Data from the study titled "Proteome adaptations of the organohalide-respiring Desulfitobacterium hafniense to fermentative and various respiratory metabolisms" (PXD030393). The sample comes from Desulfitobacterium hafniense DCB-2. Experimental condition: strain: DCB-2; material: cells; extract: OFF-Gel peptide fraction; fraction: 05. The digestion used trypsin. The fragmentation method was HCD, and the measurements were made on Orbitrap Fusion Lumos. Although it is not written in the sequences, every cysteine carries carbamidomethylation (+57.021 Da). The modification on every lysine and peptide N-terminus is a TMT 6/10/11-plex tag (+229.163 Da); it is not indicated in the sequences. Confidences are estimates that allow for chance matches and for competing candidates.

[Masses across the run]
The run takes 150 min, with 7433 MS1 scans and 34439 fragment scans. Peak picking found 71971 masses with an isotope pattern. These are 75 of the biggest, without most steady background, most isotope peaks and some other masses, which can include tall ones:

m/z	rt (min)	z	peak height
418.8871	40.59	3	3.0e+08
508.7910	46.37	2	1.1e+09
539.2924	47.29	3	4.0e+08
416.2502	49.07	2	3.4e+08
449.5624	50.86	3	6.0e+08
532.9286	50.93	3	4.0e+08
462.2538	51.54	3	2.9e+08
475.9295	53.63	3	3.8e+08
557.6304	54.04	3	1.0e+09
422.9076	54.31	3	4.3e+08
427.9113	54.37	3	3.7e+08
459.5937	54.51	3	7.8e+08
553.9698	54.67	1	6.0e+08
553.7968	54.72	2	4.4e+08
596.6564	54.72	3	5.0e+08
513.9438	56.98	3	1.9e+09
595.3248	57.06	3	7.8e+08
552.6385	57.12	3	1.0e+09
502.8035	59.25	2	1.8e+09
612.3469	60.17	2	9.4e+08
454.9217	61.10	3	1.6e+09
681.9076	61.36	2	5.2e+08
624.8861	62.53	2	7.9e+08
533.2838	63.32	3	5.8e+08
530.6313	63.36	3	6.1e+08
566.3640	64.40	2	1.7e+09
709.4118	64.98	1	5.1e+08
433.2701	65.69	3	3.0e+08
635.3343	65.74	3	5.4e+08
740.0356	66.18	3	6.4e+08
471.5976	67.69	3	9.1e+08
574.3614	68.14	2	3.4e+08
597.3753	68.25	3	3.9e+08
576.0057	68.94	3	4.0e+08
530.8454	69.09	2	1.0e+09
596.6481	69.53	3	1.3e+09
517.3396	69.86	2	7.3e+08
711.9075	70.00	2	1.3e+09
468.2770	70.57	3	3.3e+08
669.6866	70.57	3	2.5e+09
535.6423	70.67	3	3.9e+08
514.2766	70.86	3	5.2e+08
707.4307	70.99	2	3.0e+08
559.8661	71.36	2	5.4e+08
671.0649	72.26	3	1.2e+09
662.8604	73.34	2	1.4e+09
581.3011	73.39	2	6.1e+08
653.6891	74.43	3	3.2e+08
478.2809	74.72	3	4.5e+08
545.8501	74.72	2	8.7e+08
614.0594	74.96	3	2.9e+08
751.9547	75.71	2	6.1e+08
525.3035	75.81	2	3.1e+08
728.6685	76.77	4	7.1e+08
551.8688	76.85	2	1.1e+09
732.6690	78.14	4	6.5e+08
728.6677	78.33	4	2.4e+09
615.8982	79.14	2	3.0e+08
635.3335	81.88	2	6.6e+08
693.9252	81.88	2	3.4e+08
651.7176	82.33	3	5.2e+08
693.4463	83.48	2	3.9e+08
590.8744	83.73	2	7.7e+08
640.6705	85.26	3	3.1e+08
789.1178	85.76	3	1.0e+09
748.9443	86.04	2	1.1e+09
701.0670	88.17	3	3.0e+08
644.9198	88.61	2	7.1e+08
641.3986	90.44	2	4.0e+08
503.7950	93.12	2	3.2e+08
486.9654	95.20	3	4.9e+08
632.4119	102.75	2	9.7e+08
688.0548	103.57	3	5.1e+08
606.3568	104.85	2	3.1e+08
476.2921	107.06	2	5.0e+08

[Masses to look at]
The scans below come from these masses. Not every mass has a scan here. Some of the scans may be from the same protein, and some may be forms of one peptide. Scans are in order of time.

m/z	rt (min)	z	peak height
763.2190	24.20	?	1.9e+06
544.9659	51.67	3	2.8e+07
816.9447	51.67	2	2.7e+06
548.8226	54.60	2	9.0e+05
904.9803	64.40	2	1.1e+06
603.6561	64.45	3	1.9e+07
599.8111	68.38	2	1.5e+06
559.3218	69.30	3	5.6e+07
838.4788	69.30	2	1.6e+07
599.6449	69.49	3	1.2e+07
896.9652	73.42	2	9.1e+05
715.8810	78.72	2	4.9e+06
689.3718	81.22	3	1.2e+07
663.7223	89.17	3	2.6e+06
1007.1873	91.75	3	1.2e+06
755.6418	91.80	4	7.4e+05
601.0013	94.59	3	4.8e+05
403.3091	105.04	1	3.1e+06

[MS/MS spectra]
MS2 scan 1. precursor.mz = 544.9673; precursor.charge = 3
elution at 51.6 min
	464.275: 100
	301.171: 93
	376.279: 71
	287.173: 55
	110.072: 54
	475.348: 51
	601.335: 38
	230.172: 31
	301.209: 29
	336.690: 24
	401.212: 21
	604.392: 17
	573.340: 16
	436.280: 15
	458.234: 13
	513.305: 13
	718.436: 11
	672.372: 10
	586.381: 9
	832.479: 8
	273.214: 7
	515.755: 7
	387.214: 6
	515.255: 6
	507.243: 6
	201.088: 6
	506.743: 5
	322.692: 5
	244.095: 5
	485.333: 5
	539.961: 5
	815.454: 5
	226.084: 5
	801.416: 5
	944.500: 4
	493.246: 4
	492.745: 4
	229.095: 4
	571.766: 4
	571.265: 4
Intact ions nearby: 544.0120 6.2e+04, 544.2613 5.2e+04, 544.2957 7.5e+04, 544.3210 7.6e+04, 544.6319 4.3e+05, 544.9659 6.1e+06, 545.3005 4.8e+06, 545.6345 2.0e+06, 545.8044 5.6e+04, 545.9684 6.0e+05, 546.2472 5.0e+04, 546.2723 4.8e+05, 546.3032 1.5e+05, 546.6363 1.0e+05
Labelled peaks: 110.072 is immonium H; 201.088 is AE internal; 226.084 is EN-H2O internal; 229.095 is NN internal; 230.172 is cleaved tag; 244.095 is EN internal; 273.214 is a1; 301.171 is b3²⁺; 301.209 is b1; 336.690 is b4²⁺; 376.279 is y1; 401.212 is b5²⁺; 436.280 is a2; 458.234 is b6²⁺; 464.275 is b2; 475.348 is y2; 506.743 is b7-NH3²⁺; 507.243 is b7-NH3²⁺ iso1; 515.255 is b7²⁺; 515.755 is b7²⁺ iso1; 571.265 is b8-NH3²⁺; 571.766 is b8-NH3²⁺ iso1; 573.340 is a3; 586.381 is y3-H2O; 601.335 is b3; 604.392 is y3; 672.372 is b4; 718.436 is y4; 801.416 is b5; 815.454 is y5-NH3; 832.479 is y5; 944.500 is y6-NH3
Proposed sequence: AYHAENNEVK
Conf.: confident, 99%
Lower-ranked matches: none close
Protein: S-adenosyl-L-methionine-dependent methyltransferase (Dhaf_1131, B8FZW7)

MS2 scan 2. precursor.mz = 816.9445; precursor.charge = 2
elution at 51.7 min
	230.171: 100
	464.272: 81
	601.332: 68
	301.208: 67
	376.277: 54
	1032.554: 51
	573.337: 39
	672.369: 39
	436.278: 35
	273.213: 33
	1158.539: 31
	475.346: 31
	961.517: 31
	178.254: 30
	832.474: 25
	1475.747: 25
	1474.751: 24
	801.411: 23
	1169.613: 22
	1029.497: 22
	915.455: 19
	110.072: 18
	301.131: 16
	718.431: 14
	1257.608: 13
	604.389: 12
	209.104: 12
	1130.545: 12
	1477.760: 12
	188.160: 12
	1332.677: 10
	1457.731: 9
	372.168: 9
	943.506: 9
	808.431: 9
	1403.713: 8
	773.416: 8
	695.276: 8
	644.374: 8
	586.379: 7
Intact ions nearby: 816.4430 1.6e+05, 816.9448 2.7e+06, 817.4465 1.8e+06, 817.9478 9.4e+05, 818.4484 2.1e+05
The same neutral mass as scan 1, in a different charge state and at about the same time. Shared peaks include that scan's b3, b4, b5, y1, y2, y3, y4 and y5.
Labelled peaks: 110.072 is immonium H; 209.104 is HA internal; 230.171 is cleaved tag; 273.213 is a1; 301.131 is YH internal; 301.208 is b1; 372.168 is YHA internal; 376.277 is y1; 436.278 is a2; 464.272 is b2; 475.346 is y2; 573.337 is a3; 586.379 is y3-H2O; 601.332 is b3; 604.389 is y3; 644.374 is a4; 672.369 is b4; 718.431 is y4; 773.416 is a5; 801.411 is b5; 808.431 is precursor-NH3²⁺; 832.474 is y5; 915.455 is b6; 943.506 is y6-H2O; 961.517 is y6; 1029.497 is b7; 1032.554 is y7; 1130.545 is a8; 1158.539 is b8; 1169.613 is y8; 1257.608 is b9; 1332.677 is y9
Proposed sequence: AYHAENNEVK
Conf.: confident, 99%
Lower-ranked matches: none close
Protein: S-adenosyl-L-methionine-dependent methyltransferase (Dhaf_1131, B8FZW7)

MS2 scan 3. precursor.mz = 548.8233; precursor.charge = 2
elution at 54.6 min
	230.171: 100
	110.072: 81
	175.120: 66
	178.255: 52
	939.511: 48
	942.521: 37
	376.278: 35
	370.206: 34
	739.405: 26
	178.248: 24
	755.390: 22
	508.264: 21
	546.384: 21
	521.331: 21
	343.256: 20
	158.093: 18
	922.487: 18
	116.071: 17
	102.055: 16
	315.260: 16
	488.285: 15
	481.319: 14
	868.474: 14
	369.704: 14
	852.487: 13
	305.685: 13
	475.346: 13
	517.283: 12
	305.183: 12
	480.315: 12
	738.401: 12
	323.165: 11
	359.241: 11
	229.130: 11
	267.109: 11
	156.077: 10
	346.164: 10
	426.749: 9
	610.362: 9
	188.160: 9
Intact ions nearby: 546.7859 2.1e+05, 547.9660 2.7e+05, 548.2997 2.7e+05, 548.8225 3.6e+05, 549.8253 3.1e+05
Labelled peaks: 102.055 is immonium E; 110.072 is immonium H; 158.093 is y1-NH3; 175.120 is y1; 229.130 is y2-NH3; 230.171 is cleaved tag; 315.260 is a1; 343.256 is b1; 359.241 is y3; 369.704 is b4²⁺; 480.315 is b2; 488.285 is y4; 738.401 is b4
Proposed sequence: LHQ(deam)ELAR
Conf.: confident, 99%
Lower-ranked matches: none close
Protein: ATP synthase subunit delta (atpH, B8FZ37)

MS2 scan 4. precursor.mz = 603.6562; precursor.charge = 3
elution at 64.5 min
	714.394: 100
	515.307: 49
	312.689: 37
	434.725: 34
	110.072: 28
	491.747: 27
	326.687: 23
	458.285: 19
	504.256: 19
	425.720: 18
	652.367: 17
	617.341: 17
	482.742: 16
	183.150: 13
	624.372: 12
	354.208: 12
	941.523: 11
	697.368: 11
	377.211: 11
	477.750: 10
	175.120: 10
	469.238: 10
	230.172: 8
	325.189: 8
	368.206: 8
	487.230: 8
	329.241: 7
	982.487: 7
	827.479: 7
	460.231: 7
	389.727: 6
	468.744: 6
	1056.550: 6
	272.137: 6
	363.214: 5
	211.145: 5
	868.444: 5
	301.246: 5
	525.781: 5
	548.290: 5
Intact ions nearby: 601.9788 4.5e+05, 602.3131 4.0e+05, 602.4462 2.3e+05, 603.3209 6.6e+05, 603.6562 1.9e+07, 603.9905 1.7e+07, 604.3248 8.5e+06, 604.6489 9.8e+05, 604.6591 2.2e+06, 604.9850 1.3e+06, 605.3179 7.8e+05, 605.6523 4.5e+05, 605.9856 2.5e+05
Labelled peaks: 110.072 is immonium H; 175.120 is y1; 183.150 is LP-CO internal; 211.145 is LP internal; 230.172 is cleaved tag; 272.137 is y2-NH3; 301.246 is a1; 325.189 is NLP internal; 326.687 is b4²⁺; 329.241 is b1; 368.206 is b5-H2O²⁺; 377.211 is b5²⁺; 425.720 is b6-H2O²⁺; 434.725 is b6²⁺; 458.285 is b2; 482.742 is b7-H2O²⁺; 487.230 is y4-NH3; 491.747 is b7²⁺; 504.256 is y4; 515.307 is b3; 548.290 is b8²⁺; 617.341 is y5; 624.372 is a4; 652.367 is b4; 697.368 is y6-NH3; 714.394 is y6; 827.479 is y7; 868.444 is b6; 941.523 is y8; 982.487 is b7; 1056.550 is y9
Proposed sequence: VEGHTDNLPINTNR
Conf.: confident, 99%
Lower-ranked matches: none close
Protein: OmpA/MotB domain protein (Dhaf_4200, B8FTW5)

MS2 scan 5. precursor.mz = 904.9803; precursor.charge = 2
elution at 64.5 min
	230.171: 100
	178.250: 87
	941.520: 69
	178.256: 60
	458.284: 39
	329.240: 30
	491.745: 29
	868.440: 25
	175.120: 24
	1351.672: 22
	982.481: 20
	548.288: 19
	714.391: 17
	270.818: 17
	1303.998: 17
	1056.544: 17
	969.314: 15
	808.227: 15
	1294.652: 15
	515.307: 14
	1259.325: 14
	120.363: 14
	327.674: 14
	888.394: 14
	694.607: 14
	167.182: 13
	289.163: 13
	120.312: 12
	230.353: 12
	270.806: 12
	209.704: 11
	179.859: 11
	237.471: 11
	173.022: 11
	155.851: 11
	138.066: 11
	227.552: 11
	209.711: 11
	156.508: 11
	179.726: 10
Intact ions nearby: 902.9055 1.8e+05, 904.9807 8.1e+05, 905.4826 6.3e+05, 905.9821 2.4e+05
Same neutral mass as scan 4, at another charge and at about the same time. Shared peaks include that scan's b6, b7, b7²⁺, b8²⁺, y1, y6, y8 and y9.
Labelled peaks: 175.120 is y1; 230.171 is cleaved tag; 289.163 is y2; 329.240 is b1; 458.284 is b2; 491.745 is b7²⁺; 515.307 is b3; 548.288 is b8²⁺; 714.391 is y6; 868.440 is b6; 941.520 is y8; 982.481 is b7; 1056.544 is y9; 1294.652 is y11; 1351.672 is y12
Proposed sequence: VEGHTDNLPINTNR
Conf.: confident, 99%
Lower-ranked matches: none close
Protein: OmpA/MotB domain protein (Dhaf_4200, B8FTW5)

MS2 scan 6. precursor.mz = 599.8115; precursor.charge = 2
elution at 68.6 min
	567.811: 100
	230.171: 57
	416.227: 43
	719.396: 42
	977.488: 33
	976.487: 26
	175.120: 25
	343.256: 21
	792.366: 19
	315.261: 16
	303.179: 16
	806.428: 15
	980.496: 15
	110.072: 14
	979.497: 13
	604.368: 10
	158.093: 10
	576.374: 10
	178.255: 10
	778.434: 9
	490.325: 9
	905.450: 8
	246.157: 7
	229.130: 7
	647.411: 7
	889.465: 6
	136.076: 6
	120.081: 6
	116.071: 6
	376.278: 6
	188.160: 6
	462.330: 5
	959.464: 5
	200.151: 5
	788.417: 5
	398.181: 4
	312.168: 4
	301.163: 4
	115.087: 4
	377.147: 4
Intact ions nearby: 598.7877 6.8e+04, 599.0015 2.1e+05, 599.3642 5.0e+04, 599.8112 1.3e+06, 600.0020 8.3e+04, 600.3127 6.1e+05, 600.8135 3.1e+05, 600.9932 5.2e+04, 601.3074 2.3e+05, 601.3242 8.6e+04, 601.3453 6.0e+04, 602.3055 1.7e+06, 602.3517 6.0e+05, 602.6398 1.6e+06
Labelled peaks: 120.081 is immonium F; 158.093 is y1-NH3; 175.120 is y1; 229.130 is y2-NH3; 230.171 is cleaved tag; 246.157 is y2; 315.261 is a1; 343.256 is b1; 377.147 is FND internal; 416.227 is y4-CH4SO; 462.330 is a2; 490.325 is b2; 567.811 is precursor-CH4SO²⁺; 576.374 is a3; 604.368 is b3; 719.396 is b4; 778.434 is a5; 788.417 is b5-H2O; 792.366 is y7-CH4SO; 806.428 is b5; 889.465 is b6-CH4SO
Proposed sequence: IFNDSM(ox)AR
Conf.: confident, 99%
Lower-ranked matches: none close
Protein: S-adenosyl-L-methionine-dependent methyltransferase (Dhaf_1131, B8FZW7)

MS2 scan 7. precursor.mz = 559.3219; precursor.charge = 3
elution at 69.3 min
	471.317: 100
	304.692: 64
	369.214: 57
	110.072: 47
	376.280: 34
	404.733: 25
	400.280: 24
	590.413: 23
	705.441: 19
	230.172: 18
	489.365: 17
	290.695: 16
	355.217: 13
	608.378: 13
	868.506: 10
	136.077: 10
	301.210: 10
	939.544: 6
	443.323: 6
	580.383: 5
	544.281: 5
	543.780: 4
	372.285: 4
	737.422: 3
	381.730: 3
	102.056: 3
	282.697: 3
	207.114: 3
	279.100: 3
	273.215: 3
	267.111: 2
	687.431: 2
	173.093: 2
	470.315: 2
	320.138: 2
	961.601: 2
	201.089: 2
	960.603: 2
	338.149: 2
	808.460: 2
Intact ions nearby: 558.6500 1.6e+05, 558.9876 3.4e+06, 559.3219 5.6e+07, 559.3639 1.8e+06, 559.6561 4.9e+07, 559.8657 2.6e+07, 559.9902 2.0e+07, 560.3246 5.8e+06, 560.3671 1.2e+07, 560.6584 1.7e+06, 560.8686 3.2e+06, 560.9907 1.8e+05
Labelled peaks: 102.056 is immonium E; 110.072 is immonium H; 136.077 is immonium Y; 173.093 is EA-CO internal; 201.089 is EA internal; 230.172 is cleaved tag; 267.111 is HE internal; 273.215 is a1; 279.100 is YD internal; 301.210 is b1; 304.692 is b4²⁺; 320.138 is AHE-H2O internal; 338.149 is AHE internal; 369.214 is b5²⁺; 372.285 is a2; 376.280 is y1; 400.280 is b2; 404.733 is b6²⁺; 443.323 is a3; 471.317 is b3; 489.365 is y2; 543.780 is b8²⁺; 544.281 is b8²⁺ iso1; 580.383 is a4; 590.413 is y3; 608.378 is b4; 687.431 is y4-H2O; 705.441 is y4; 737.422 is b5; 808.460 is b6; 868.506 is y5; 939.544 is y6
Proposed sequence: AVAHEAYDTLK
Conf.: confident, 99%
Lower-ranked matches: none close
Protein: Fatty acid biosynthesis transcriptional regulator (Dhaf_3822, B8FRS8)

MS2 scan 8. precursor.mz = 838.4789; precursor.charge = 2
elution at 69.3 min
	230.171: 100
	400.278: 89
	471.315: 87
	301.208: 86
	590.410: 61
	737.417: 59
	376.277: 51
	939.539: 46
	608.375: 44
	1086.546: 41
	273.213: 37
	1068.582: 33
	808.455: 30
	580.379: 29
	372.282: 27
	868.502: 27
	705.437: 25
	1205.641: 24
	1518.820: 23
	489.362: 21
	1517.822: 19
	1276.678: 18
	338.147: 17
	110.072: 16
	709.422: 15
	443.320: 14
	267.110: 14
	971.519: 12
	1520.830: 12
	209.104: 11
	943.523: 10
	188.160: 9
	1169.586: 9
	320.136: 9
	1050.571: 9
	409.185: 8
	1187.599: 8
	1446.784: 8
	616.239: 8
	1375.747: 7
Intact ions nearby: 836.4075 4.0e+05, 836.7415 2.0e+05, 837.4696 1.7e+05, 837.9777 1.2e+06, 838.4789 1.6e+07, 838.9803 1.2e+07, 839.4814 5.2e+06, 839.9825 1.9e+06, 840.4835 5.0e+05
The same neutral mass as scan 7, at another charge and at about the same time. Recurring here: that scan's b5, b6, y1, y2, y3, y4, y5 and y6.
Labelled peaks: 110.072 is immonium H; 209.104 is AH internal; 230.171 is cleaved tag; 267.110 is HE internal; 273.213 is a1; 301.208 is b1; 320.136 is AHE-H2O internal; 338.147 is AHE internal; 372.282 is a2; 376.277 is y1; 400.278 is b2; 409.185 is AHEA internal; 443.320 is a3; 471.315 is b3; 489.362 is y2; 580.379 is a4; 590.410 is y3; 608.375 is b4; 705.437 is y4; 709.422 is a5; 737.417 is b5; 808.455 is b6; 868.502 is y5; 939.539 is y6; 943.523 is a7; 971.519 is b7; 1050.571 is y7-H2O; 1068.582 is y7; 1086.546 is b8; 1169.586 is b9-H2O; 1187.599 is b9; 1205.641 is y8; 1276.678 is y9; 1375.747 is y10
Proposed sequence: AVAHEAYDTLK
Conf.: confident, 99%
Lower-ranked matches: none close
Protein: Fatty acid biosynthesis transcriptional regulator (Dhaf_3822, B8FRS8)

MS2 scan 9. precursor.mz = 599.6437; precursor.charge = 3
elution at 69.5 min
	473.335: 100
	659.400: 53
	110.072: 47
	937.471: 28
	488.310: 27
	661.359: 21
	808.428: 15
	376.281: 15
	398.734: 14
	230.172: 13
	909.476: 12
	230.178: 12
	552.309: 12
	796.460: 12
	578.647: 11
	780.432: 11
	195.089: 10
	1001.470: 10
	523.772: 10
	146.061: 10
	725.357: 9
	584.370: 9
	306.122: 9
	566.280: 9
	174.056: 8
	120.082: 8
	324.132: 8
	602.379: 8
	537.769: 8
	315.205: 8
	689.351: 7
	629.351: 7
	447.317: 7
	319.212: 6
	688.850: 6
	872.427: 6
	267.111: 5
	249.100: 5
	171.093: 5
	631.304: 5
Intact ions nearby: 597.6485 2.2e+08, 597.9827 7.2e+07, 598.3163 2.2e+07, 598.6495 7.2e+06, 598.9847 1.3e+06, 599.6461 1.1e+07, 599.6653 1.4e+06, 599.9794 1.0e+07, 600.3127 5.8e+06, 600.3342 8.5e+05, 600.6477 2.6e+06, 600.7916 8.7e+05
Labelled peaks: 110.072 is immonium H; 120.082 is immonium F; 195.089 is HG internal; 230.172 is cleaved tag; 249.100 is EH-H2O internal; 267.111 is EH internal; 306.122 is EHG-H2O internal; 324.132 is EHG internal; 376.281 is y1; 398.734 is y5²⁺; 473.335 is y2; 584.370 is y3-H2O; 602.379 is y3; 659.400 is y4; 661.359 is b4-CH4SO; 725.357 is b4; 796.460 is y5; 808.428 is b5-CH4SO; 872.427 is b5; 937.471 is b6-CH4SO; 1001.470 is b6
Proposed sequence: TM(ox)GW(kyn)FEHGEPK
Conf.: fairly confident, 85%
Lower-ranked matches: none close
Protein: Uroporphyrinogen decarboxylase (URO-D) domain-containing protein (Dhaf_0721, B8FVZ9)

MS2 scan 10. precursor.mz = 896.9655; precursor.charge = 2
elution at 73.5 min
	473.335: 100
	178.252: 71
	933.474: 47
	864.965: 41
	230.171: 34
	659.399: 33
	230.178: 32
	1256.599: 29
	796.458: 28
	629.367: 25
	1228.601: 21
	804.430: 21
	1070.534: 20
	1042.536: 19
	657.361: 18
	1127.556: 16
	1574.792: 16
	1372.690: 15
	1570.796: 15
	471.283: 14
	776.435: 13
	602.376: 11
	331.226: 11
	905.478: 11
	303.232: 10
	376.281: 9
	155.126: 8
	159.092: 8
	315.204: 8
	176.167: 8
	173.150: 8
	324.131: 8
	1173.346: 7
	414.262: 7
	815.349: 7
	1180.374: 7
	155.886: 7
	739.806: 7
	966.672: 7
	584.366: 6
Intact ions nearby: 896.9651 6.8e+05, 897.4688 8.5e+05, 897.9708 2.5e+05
Compared with scan 9, the neutral mass is about 3.99 Da lighter. Shared peaks include scan 9's y1, y2, y3, y4 and y5.
Labelled peaks: 159.092 is immonium W; 230.171 is cleaved tag; 324.131 is EHG internal; 331.226 is b1; 376.281 is y1; 414.262 is b2-CH4SO; 471.283 is b3-CH4SO; 473.335 is y2; 584.366 is y3-H2O; 602.376 is y3; 657.361 is b4-CH4SO; 659.399 is y4; 796.458 is y5; 804.430 is b5-CH4SO; 864.965 is precursor-CH4SO²⁺; 933.474 is b6-CH4SO; 1070.534 is b7-CH4SO; 1127.556 is b8-CH4SO; 1256.599 is b9-CH4SO
Proposed sequence: TM(ox)GWFEHGEPK
Conf.: confident, 99%
Lower-ranked matches: none close
Protein: Uroporphyrinogen decarboxylase (URO-D) domain-containing protein (Dhaf_0721, B8FVZ9)

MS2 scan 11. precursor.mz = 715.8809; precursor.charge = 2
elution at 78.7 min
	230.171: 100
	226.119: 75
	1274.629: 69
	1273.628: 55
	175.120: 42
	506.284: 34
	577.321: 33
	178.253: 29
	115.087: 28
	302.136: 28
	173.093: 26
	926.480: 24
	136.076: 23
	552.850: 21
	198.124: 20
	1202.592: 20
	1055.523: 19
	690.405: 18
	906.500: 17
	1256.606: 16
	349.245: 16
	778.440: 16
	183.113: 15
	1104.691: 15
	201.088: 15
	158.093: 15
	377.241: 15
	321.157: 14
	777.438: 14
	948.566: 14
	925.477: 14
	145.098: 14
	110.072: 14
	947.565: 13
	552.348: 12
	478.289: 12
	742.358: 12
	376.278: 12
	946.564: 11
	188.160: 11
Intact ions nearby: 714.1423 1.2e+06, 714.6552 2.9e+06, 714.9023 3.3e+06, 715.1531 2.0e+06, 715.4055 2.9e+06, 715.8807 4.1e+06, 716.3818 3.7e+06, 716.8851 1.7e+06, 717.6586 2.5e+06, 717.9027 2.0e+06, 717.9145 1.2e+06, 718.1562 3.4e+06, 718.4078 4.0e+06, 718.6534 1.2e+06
Labelled peaks: 136.076 is immonium Y; 158.093 is y1-NH3; 175.120 is y1; 230.171 is cleaved tag; 321.157 is y2-NH3; 349.245 is a1; 377.241 is b1; 478.289 is a2; 506.284 is b2; 577.321 is b3; 690.405 is b4; 777.438 is b5; 925.477 is y9
Proposed sequence: FEAISAGSTYR
Conf.: confident, 99%
Lower-ranked matches: none close
Protein: Cobyrinic acid ac-diamide synthase (Dhaf_1984, B8FRA9)

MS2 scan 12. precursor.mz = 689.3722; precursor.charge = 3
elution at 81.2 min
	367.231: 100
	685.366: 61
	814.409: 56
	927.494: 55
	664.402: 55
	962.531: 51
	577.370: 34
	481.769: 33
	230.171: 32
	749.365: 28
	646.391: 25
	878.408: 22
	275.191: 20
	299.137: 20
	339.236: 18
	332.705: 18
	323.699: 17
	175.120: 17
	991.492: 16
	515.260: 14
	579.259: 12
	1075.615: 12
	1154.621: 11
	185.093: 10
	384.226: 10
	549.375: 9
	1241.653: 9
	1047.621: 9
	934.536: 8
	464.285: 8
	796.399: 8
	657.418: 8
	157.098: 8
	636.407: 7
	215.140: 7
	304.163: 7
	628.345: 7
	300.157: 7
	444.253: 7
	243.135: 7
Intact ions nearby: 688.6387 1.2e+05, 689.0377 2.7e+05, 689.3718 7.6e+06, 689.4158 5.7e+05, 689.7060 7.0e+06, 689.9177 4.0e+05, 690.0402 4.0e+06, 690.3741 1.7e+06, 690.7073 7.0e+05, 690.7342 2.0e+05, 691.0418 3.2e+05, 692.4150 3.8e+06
Labelled peaks: 157.098 is SP-CO internal; 175.120 is y1; 185.093 is SP internal; 215.140 is LE-CO internal; 230.171 is cleaved tag; 243.135 is LE internal; 299.137 is PSGG internal; 300.157 is LEG internal; 304.163 is y2; 323.699 is b4-H2O²⁺; 332.705 is b4²⁺; 339.236 is a1; 367.231 is b1; 444.253 is b7-H2O²⁺; 464.285 is b2; 481.769 is b8²⁺; 515.260 is y4-CH4SO; 549.375 is a3; 577.370 is b3; 579.259 is y4; 628.345 is y5-CH4SO; 636.407 is a4; 646.391 is b4-H2O; 664.402 is b4; 685.366 is y6-CH4SO; 749.365 is y6; 814.409 is y7-CH4SO; 878.408 is y7; 927.494 is y8-CH4SO; 934.536 is a8; 962.531 is b8; 991.492 is y8; 1047.621 is a9; 1075.615 is b9; 1154.621 is y11-CH4SO; 1241.653 is y12-CH4SO
Proposed sequence: HPLSPSGGILEGIQM(ox)ER
Conf.: confident, 99%
Lower-ranked matches: none close
Protein: Nucleotide-binding protein Dhaf_4722 (Dhaf_4722, B8FYW5)

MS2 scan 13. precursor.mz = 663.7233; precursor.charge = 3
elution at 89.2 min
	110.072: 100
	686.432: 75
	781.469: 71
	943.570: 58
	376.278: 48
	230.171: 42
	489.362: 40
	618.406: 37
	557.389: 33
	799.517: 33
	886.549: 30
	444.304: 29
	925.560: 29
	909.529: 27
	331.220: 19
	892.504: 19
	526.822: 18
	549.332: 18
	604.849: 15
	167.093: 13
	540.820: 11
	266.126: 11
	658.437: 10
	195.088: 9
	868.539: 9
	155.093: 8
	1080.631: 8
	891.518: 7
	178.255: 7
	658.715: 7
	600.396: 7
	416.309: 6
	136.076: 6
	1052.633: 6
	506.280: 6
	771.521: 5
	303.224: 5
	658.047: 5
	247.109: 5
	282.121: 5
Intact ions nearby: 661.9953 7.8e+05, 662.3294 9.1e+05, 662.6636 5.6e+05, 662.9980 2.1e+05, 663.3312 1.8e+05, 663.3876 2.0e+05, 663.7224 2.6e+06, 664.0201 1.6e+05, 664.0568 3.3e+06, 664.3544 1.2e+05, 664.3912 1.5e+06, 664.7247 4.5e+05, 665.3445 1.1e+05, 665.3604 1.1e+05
Labelled peaks: 110.072 is immonium H; 136.076 is immonium Y; 167.093 is GH-CO internal; 195.088 is GH internal; 230.171 is cleaved tag; 266.126 is HQ internal; 282.121 is SGH internal; 303.224 is a1; 331.220 is b1; 376.278 is y1; 416.309 is a2; 444.304 is b2; 489.362 is y2; 540.820 is b8²⁺; 557.389 is b3; 600.396 is y3-H2O; 604.849 is b9²⁺; 618.406 is y3; 658.047 is precursor-NH3³⁺; 658.437 is a4; 686.432 is b4; 771.521 is a5; 781.469 is y4; 799.517 is b5; 868.539 is b6-H2O; 886.549 is b6; 891.518 is y5-H2O; 892.504 is y5-NH3; 909.529 is y5; 925.560 is b7-H2O; 943.570 is b7; 1052.633 is a8; 1080.631 is b8
Proposed sequence: TIIELSGHQYELK
Conf.: confident, 99%
Lower-ranked matches: none close
Protein: Transcriptional regulator, PadR-like family (Dhaf_1119, B8FZV5)

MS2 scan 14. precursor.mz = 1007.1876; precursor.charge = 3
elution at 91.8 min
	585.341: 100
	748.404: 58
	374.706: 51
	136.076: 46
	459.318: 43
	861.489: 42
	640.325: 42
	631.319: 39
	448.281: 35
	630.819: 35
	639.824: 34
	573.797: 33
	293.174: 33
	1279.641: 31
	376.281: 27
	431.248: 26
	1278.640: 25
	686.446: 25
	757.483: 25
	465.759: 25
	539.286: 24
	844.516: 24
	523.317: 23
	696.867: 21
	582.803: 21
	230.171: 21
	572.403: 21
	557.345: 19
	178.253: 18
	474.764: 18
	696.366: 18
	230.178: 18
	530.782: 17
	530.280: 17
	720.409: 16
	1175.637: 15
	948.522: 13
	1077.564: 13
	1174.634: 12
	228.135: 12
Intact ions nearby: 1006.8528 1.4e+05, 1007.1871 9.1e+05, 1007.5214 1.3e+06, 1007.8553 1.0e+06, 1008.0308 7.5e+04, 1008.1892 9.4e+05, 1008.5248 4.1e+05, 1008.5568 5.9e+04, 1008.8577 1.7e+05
Labelled peaks: 136.076 is immonium Y; 228.135 is NI internal; 230.171 is cleaved tag; 293.174 is b3²⁺; 374.706 is b4²⁺; 376.281 is y1; 431.248 is b5²⁺; 448.281 is b2; 459.318 is y2-CH4SO; 465.759 is b6-H2O²⁺; 474.764 is b6²⁺; 523.317 is y2; 530.280 is b7-H2O²⁺; 530.782 is b7-H2O²⁺ iso1; 539.286 is b7²⁺; 557.345 is a3; 572.403 is y3-CH4SO; 573.797 is b8-H2O²⁺; 582.803 is b8²⁺; 585.341 is b3; 630.819 is b9-H2O²⁺; 631.319 is b9-H2O²⁺ iso1; 639.824 is b9²⁺; 640.325 is b9²⁺ iso1; 686.446 is y4-CH4SO; 696.366 is b10²⁺; 696.867 is b10²⁺ iso1; 720.409 is a4; 748.404 is b4; 757.483 is y5-CH4SO; 844.516 is y6-CH4SO; 861.489 is b5; 948.522 is b6; 1077.564 is b7; 1174.634 is y9-CH4SO; 1175.637 is y9-CH4SO iso1; 1278.640 is b9; 1279.641 is b9 iso1
Proposed sequence: AFHYLSESNIVQYSDQSANIM(ox)K
Conf.: confident, 99%
Lower-ranked matches: none close
Protein: Uroporphyrinogen decarboxylase (URO-D) domain-containing protein (Dhaf_0721, B8FVZ9)

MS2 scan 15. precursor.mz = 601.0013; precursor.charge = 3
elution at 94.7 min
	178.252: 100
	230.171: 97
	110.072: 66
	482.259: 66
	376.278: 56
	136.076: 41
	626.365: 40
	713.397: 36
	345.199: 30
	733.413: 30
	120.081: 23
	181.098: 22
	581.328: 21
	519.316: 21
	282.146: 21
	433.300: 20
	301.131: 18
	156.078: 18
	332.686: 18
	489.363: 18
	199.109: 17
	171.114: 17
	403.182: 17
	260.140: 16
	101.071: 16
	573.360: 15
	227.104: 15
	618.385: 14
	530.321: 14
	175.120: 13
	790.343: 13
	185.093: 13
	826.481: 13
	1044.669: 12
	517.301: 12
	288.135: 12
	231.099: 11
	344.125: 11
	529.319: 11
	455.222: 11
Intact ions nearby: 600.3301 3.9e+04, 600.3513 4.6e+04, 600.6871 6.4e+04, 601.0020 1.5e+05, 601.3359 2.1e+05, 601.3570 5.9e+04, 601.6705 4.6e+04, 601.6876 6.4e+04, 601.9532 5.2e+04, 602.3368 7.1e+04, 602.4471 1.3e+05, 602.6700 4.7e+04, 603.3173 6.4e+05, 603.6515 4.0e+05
Labelled peaks: 101.071 is immonium Q; 175.120 is y1; 230.171 is cleaved tag; 519.316 is b2; 618.385 is b3; 626.365 is y6; 713.397 is y7; 733.413 is b4; 826.481 is y8
Proposed sequence: W(kyn)VVDNQLSPSPLGR
Conf.: fairly confident, 90%
Lower-ranked matches: none close
Protein: S-adenosyl-L-methionine-dependent methyltransferase (Dhaf_1131, B8FZW7)

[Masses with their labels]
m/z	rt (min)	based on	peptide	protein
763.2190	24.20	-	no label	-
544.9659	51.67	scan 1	AYHAENNEVK	S-adenosyl-L-methionine-dependent methyltransferase (B8FZW7)
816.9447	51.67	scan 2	AYHAENNEVK	S-adenosyl-L-methionine-dependent methyltransferase (B8FZW7)
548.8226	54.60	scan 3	LHQ(deam)ELAR	atpH
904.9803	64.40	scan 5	VEGHTDNLPINTNR	OmpA/MotB domain protein (B8FTW5)
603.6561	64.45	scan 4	VEGHTDNLPINTNR	OmpA/MotB domain protein (B8FTW5)
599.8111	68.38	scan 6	IFNDSM(ox)AR	S-adenosyl-L-methionine-dependent methyltransferase (B8FZW7)
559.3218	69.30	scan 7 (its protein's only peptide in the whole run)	AVAHEAYDTLK	Fatty acid biosynthesis transcriptional regulator (B8FRS8) (rests on one peptide)
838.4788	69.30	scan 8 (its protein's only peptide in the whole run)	AVAHEAYDTLK	Fatty acid biosynthesis transcriptional regulator (B8FRS8) (rests on one peptide)
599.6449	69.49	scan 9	TM(ox)GW(kyn)FEHGEPK	Uroporphyrinogen decarboxylase (URO-D) domain-containing protein (B8FVZ9)
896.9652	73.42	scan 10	TM(ox)GWFEHGEPK	Uroporphyrinogen decarboxylase (URO-D) domain-containing protein (B8FVZ9)
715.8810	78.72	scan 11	FEAISAGSTYR	Cobyrinic acid ac-diamide synthase (B8FRA9)
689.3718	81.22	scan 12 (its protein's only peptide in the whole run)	HPLSPSGGILEGIQM(ox)ER	Dhaf_4722 (rests on one peptide)
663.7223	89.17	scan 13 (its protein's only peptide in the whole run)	TIIELSGHQYELK	Transcriptional regulator, PadR-like family (B8FZV5) (rests on one peptide)
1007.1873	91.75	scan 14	AFHYLSESNIVQYSDQSANIM(ox)K	Uroporphyrinogen decarboxylase (URO-D) domain-containing protein (B8FVZ9)
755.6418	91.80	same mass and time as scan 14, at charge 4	AFHYLSESNIVQYSDQSANIM(ox)K	Uroporphyrinogen decarboxylase (URO-D) domain-containing protein (B8FVZ9)
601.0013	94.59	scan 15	W(kyn)VVDNQLSPSPLGR	S-adenosyl-L-methionine-dependent methyltransferase (B8FZW7)
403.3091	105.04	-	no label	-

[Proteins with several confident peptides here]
- Scans 1, 2, 6 and 15: 3 peptides of S-adenosyl-L-methionine-dependent methyltransferase (Dhaf_1131, B8FZW7). These scans cover residues 16-33 and 69-82 of its 304 residues.
- Scans 9, 10 and 14: 2 peptides of Uroporphyrinogen decarboxylase (URO-D) domain-containing protein (Dhaf_0721, B8FVZ9). These scans cover residues 89-110 and 302-312 of its 391 residues.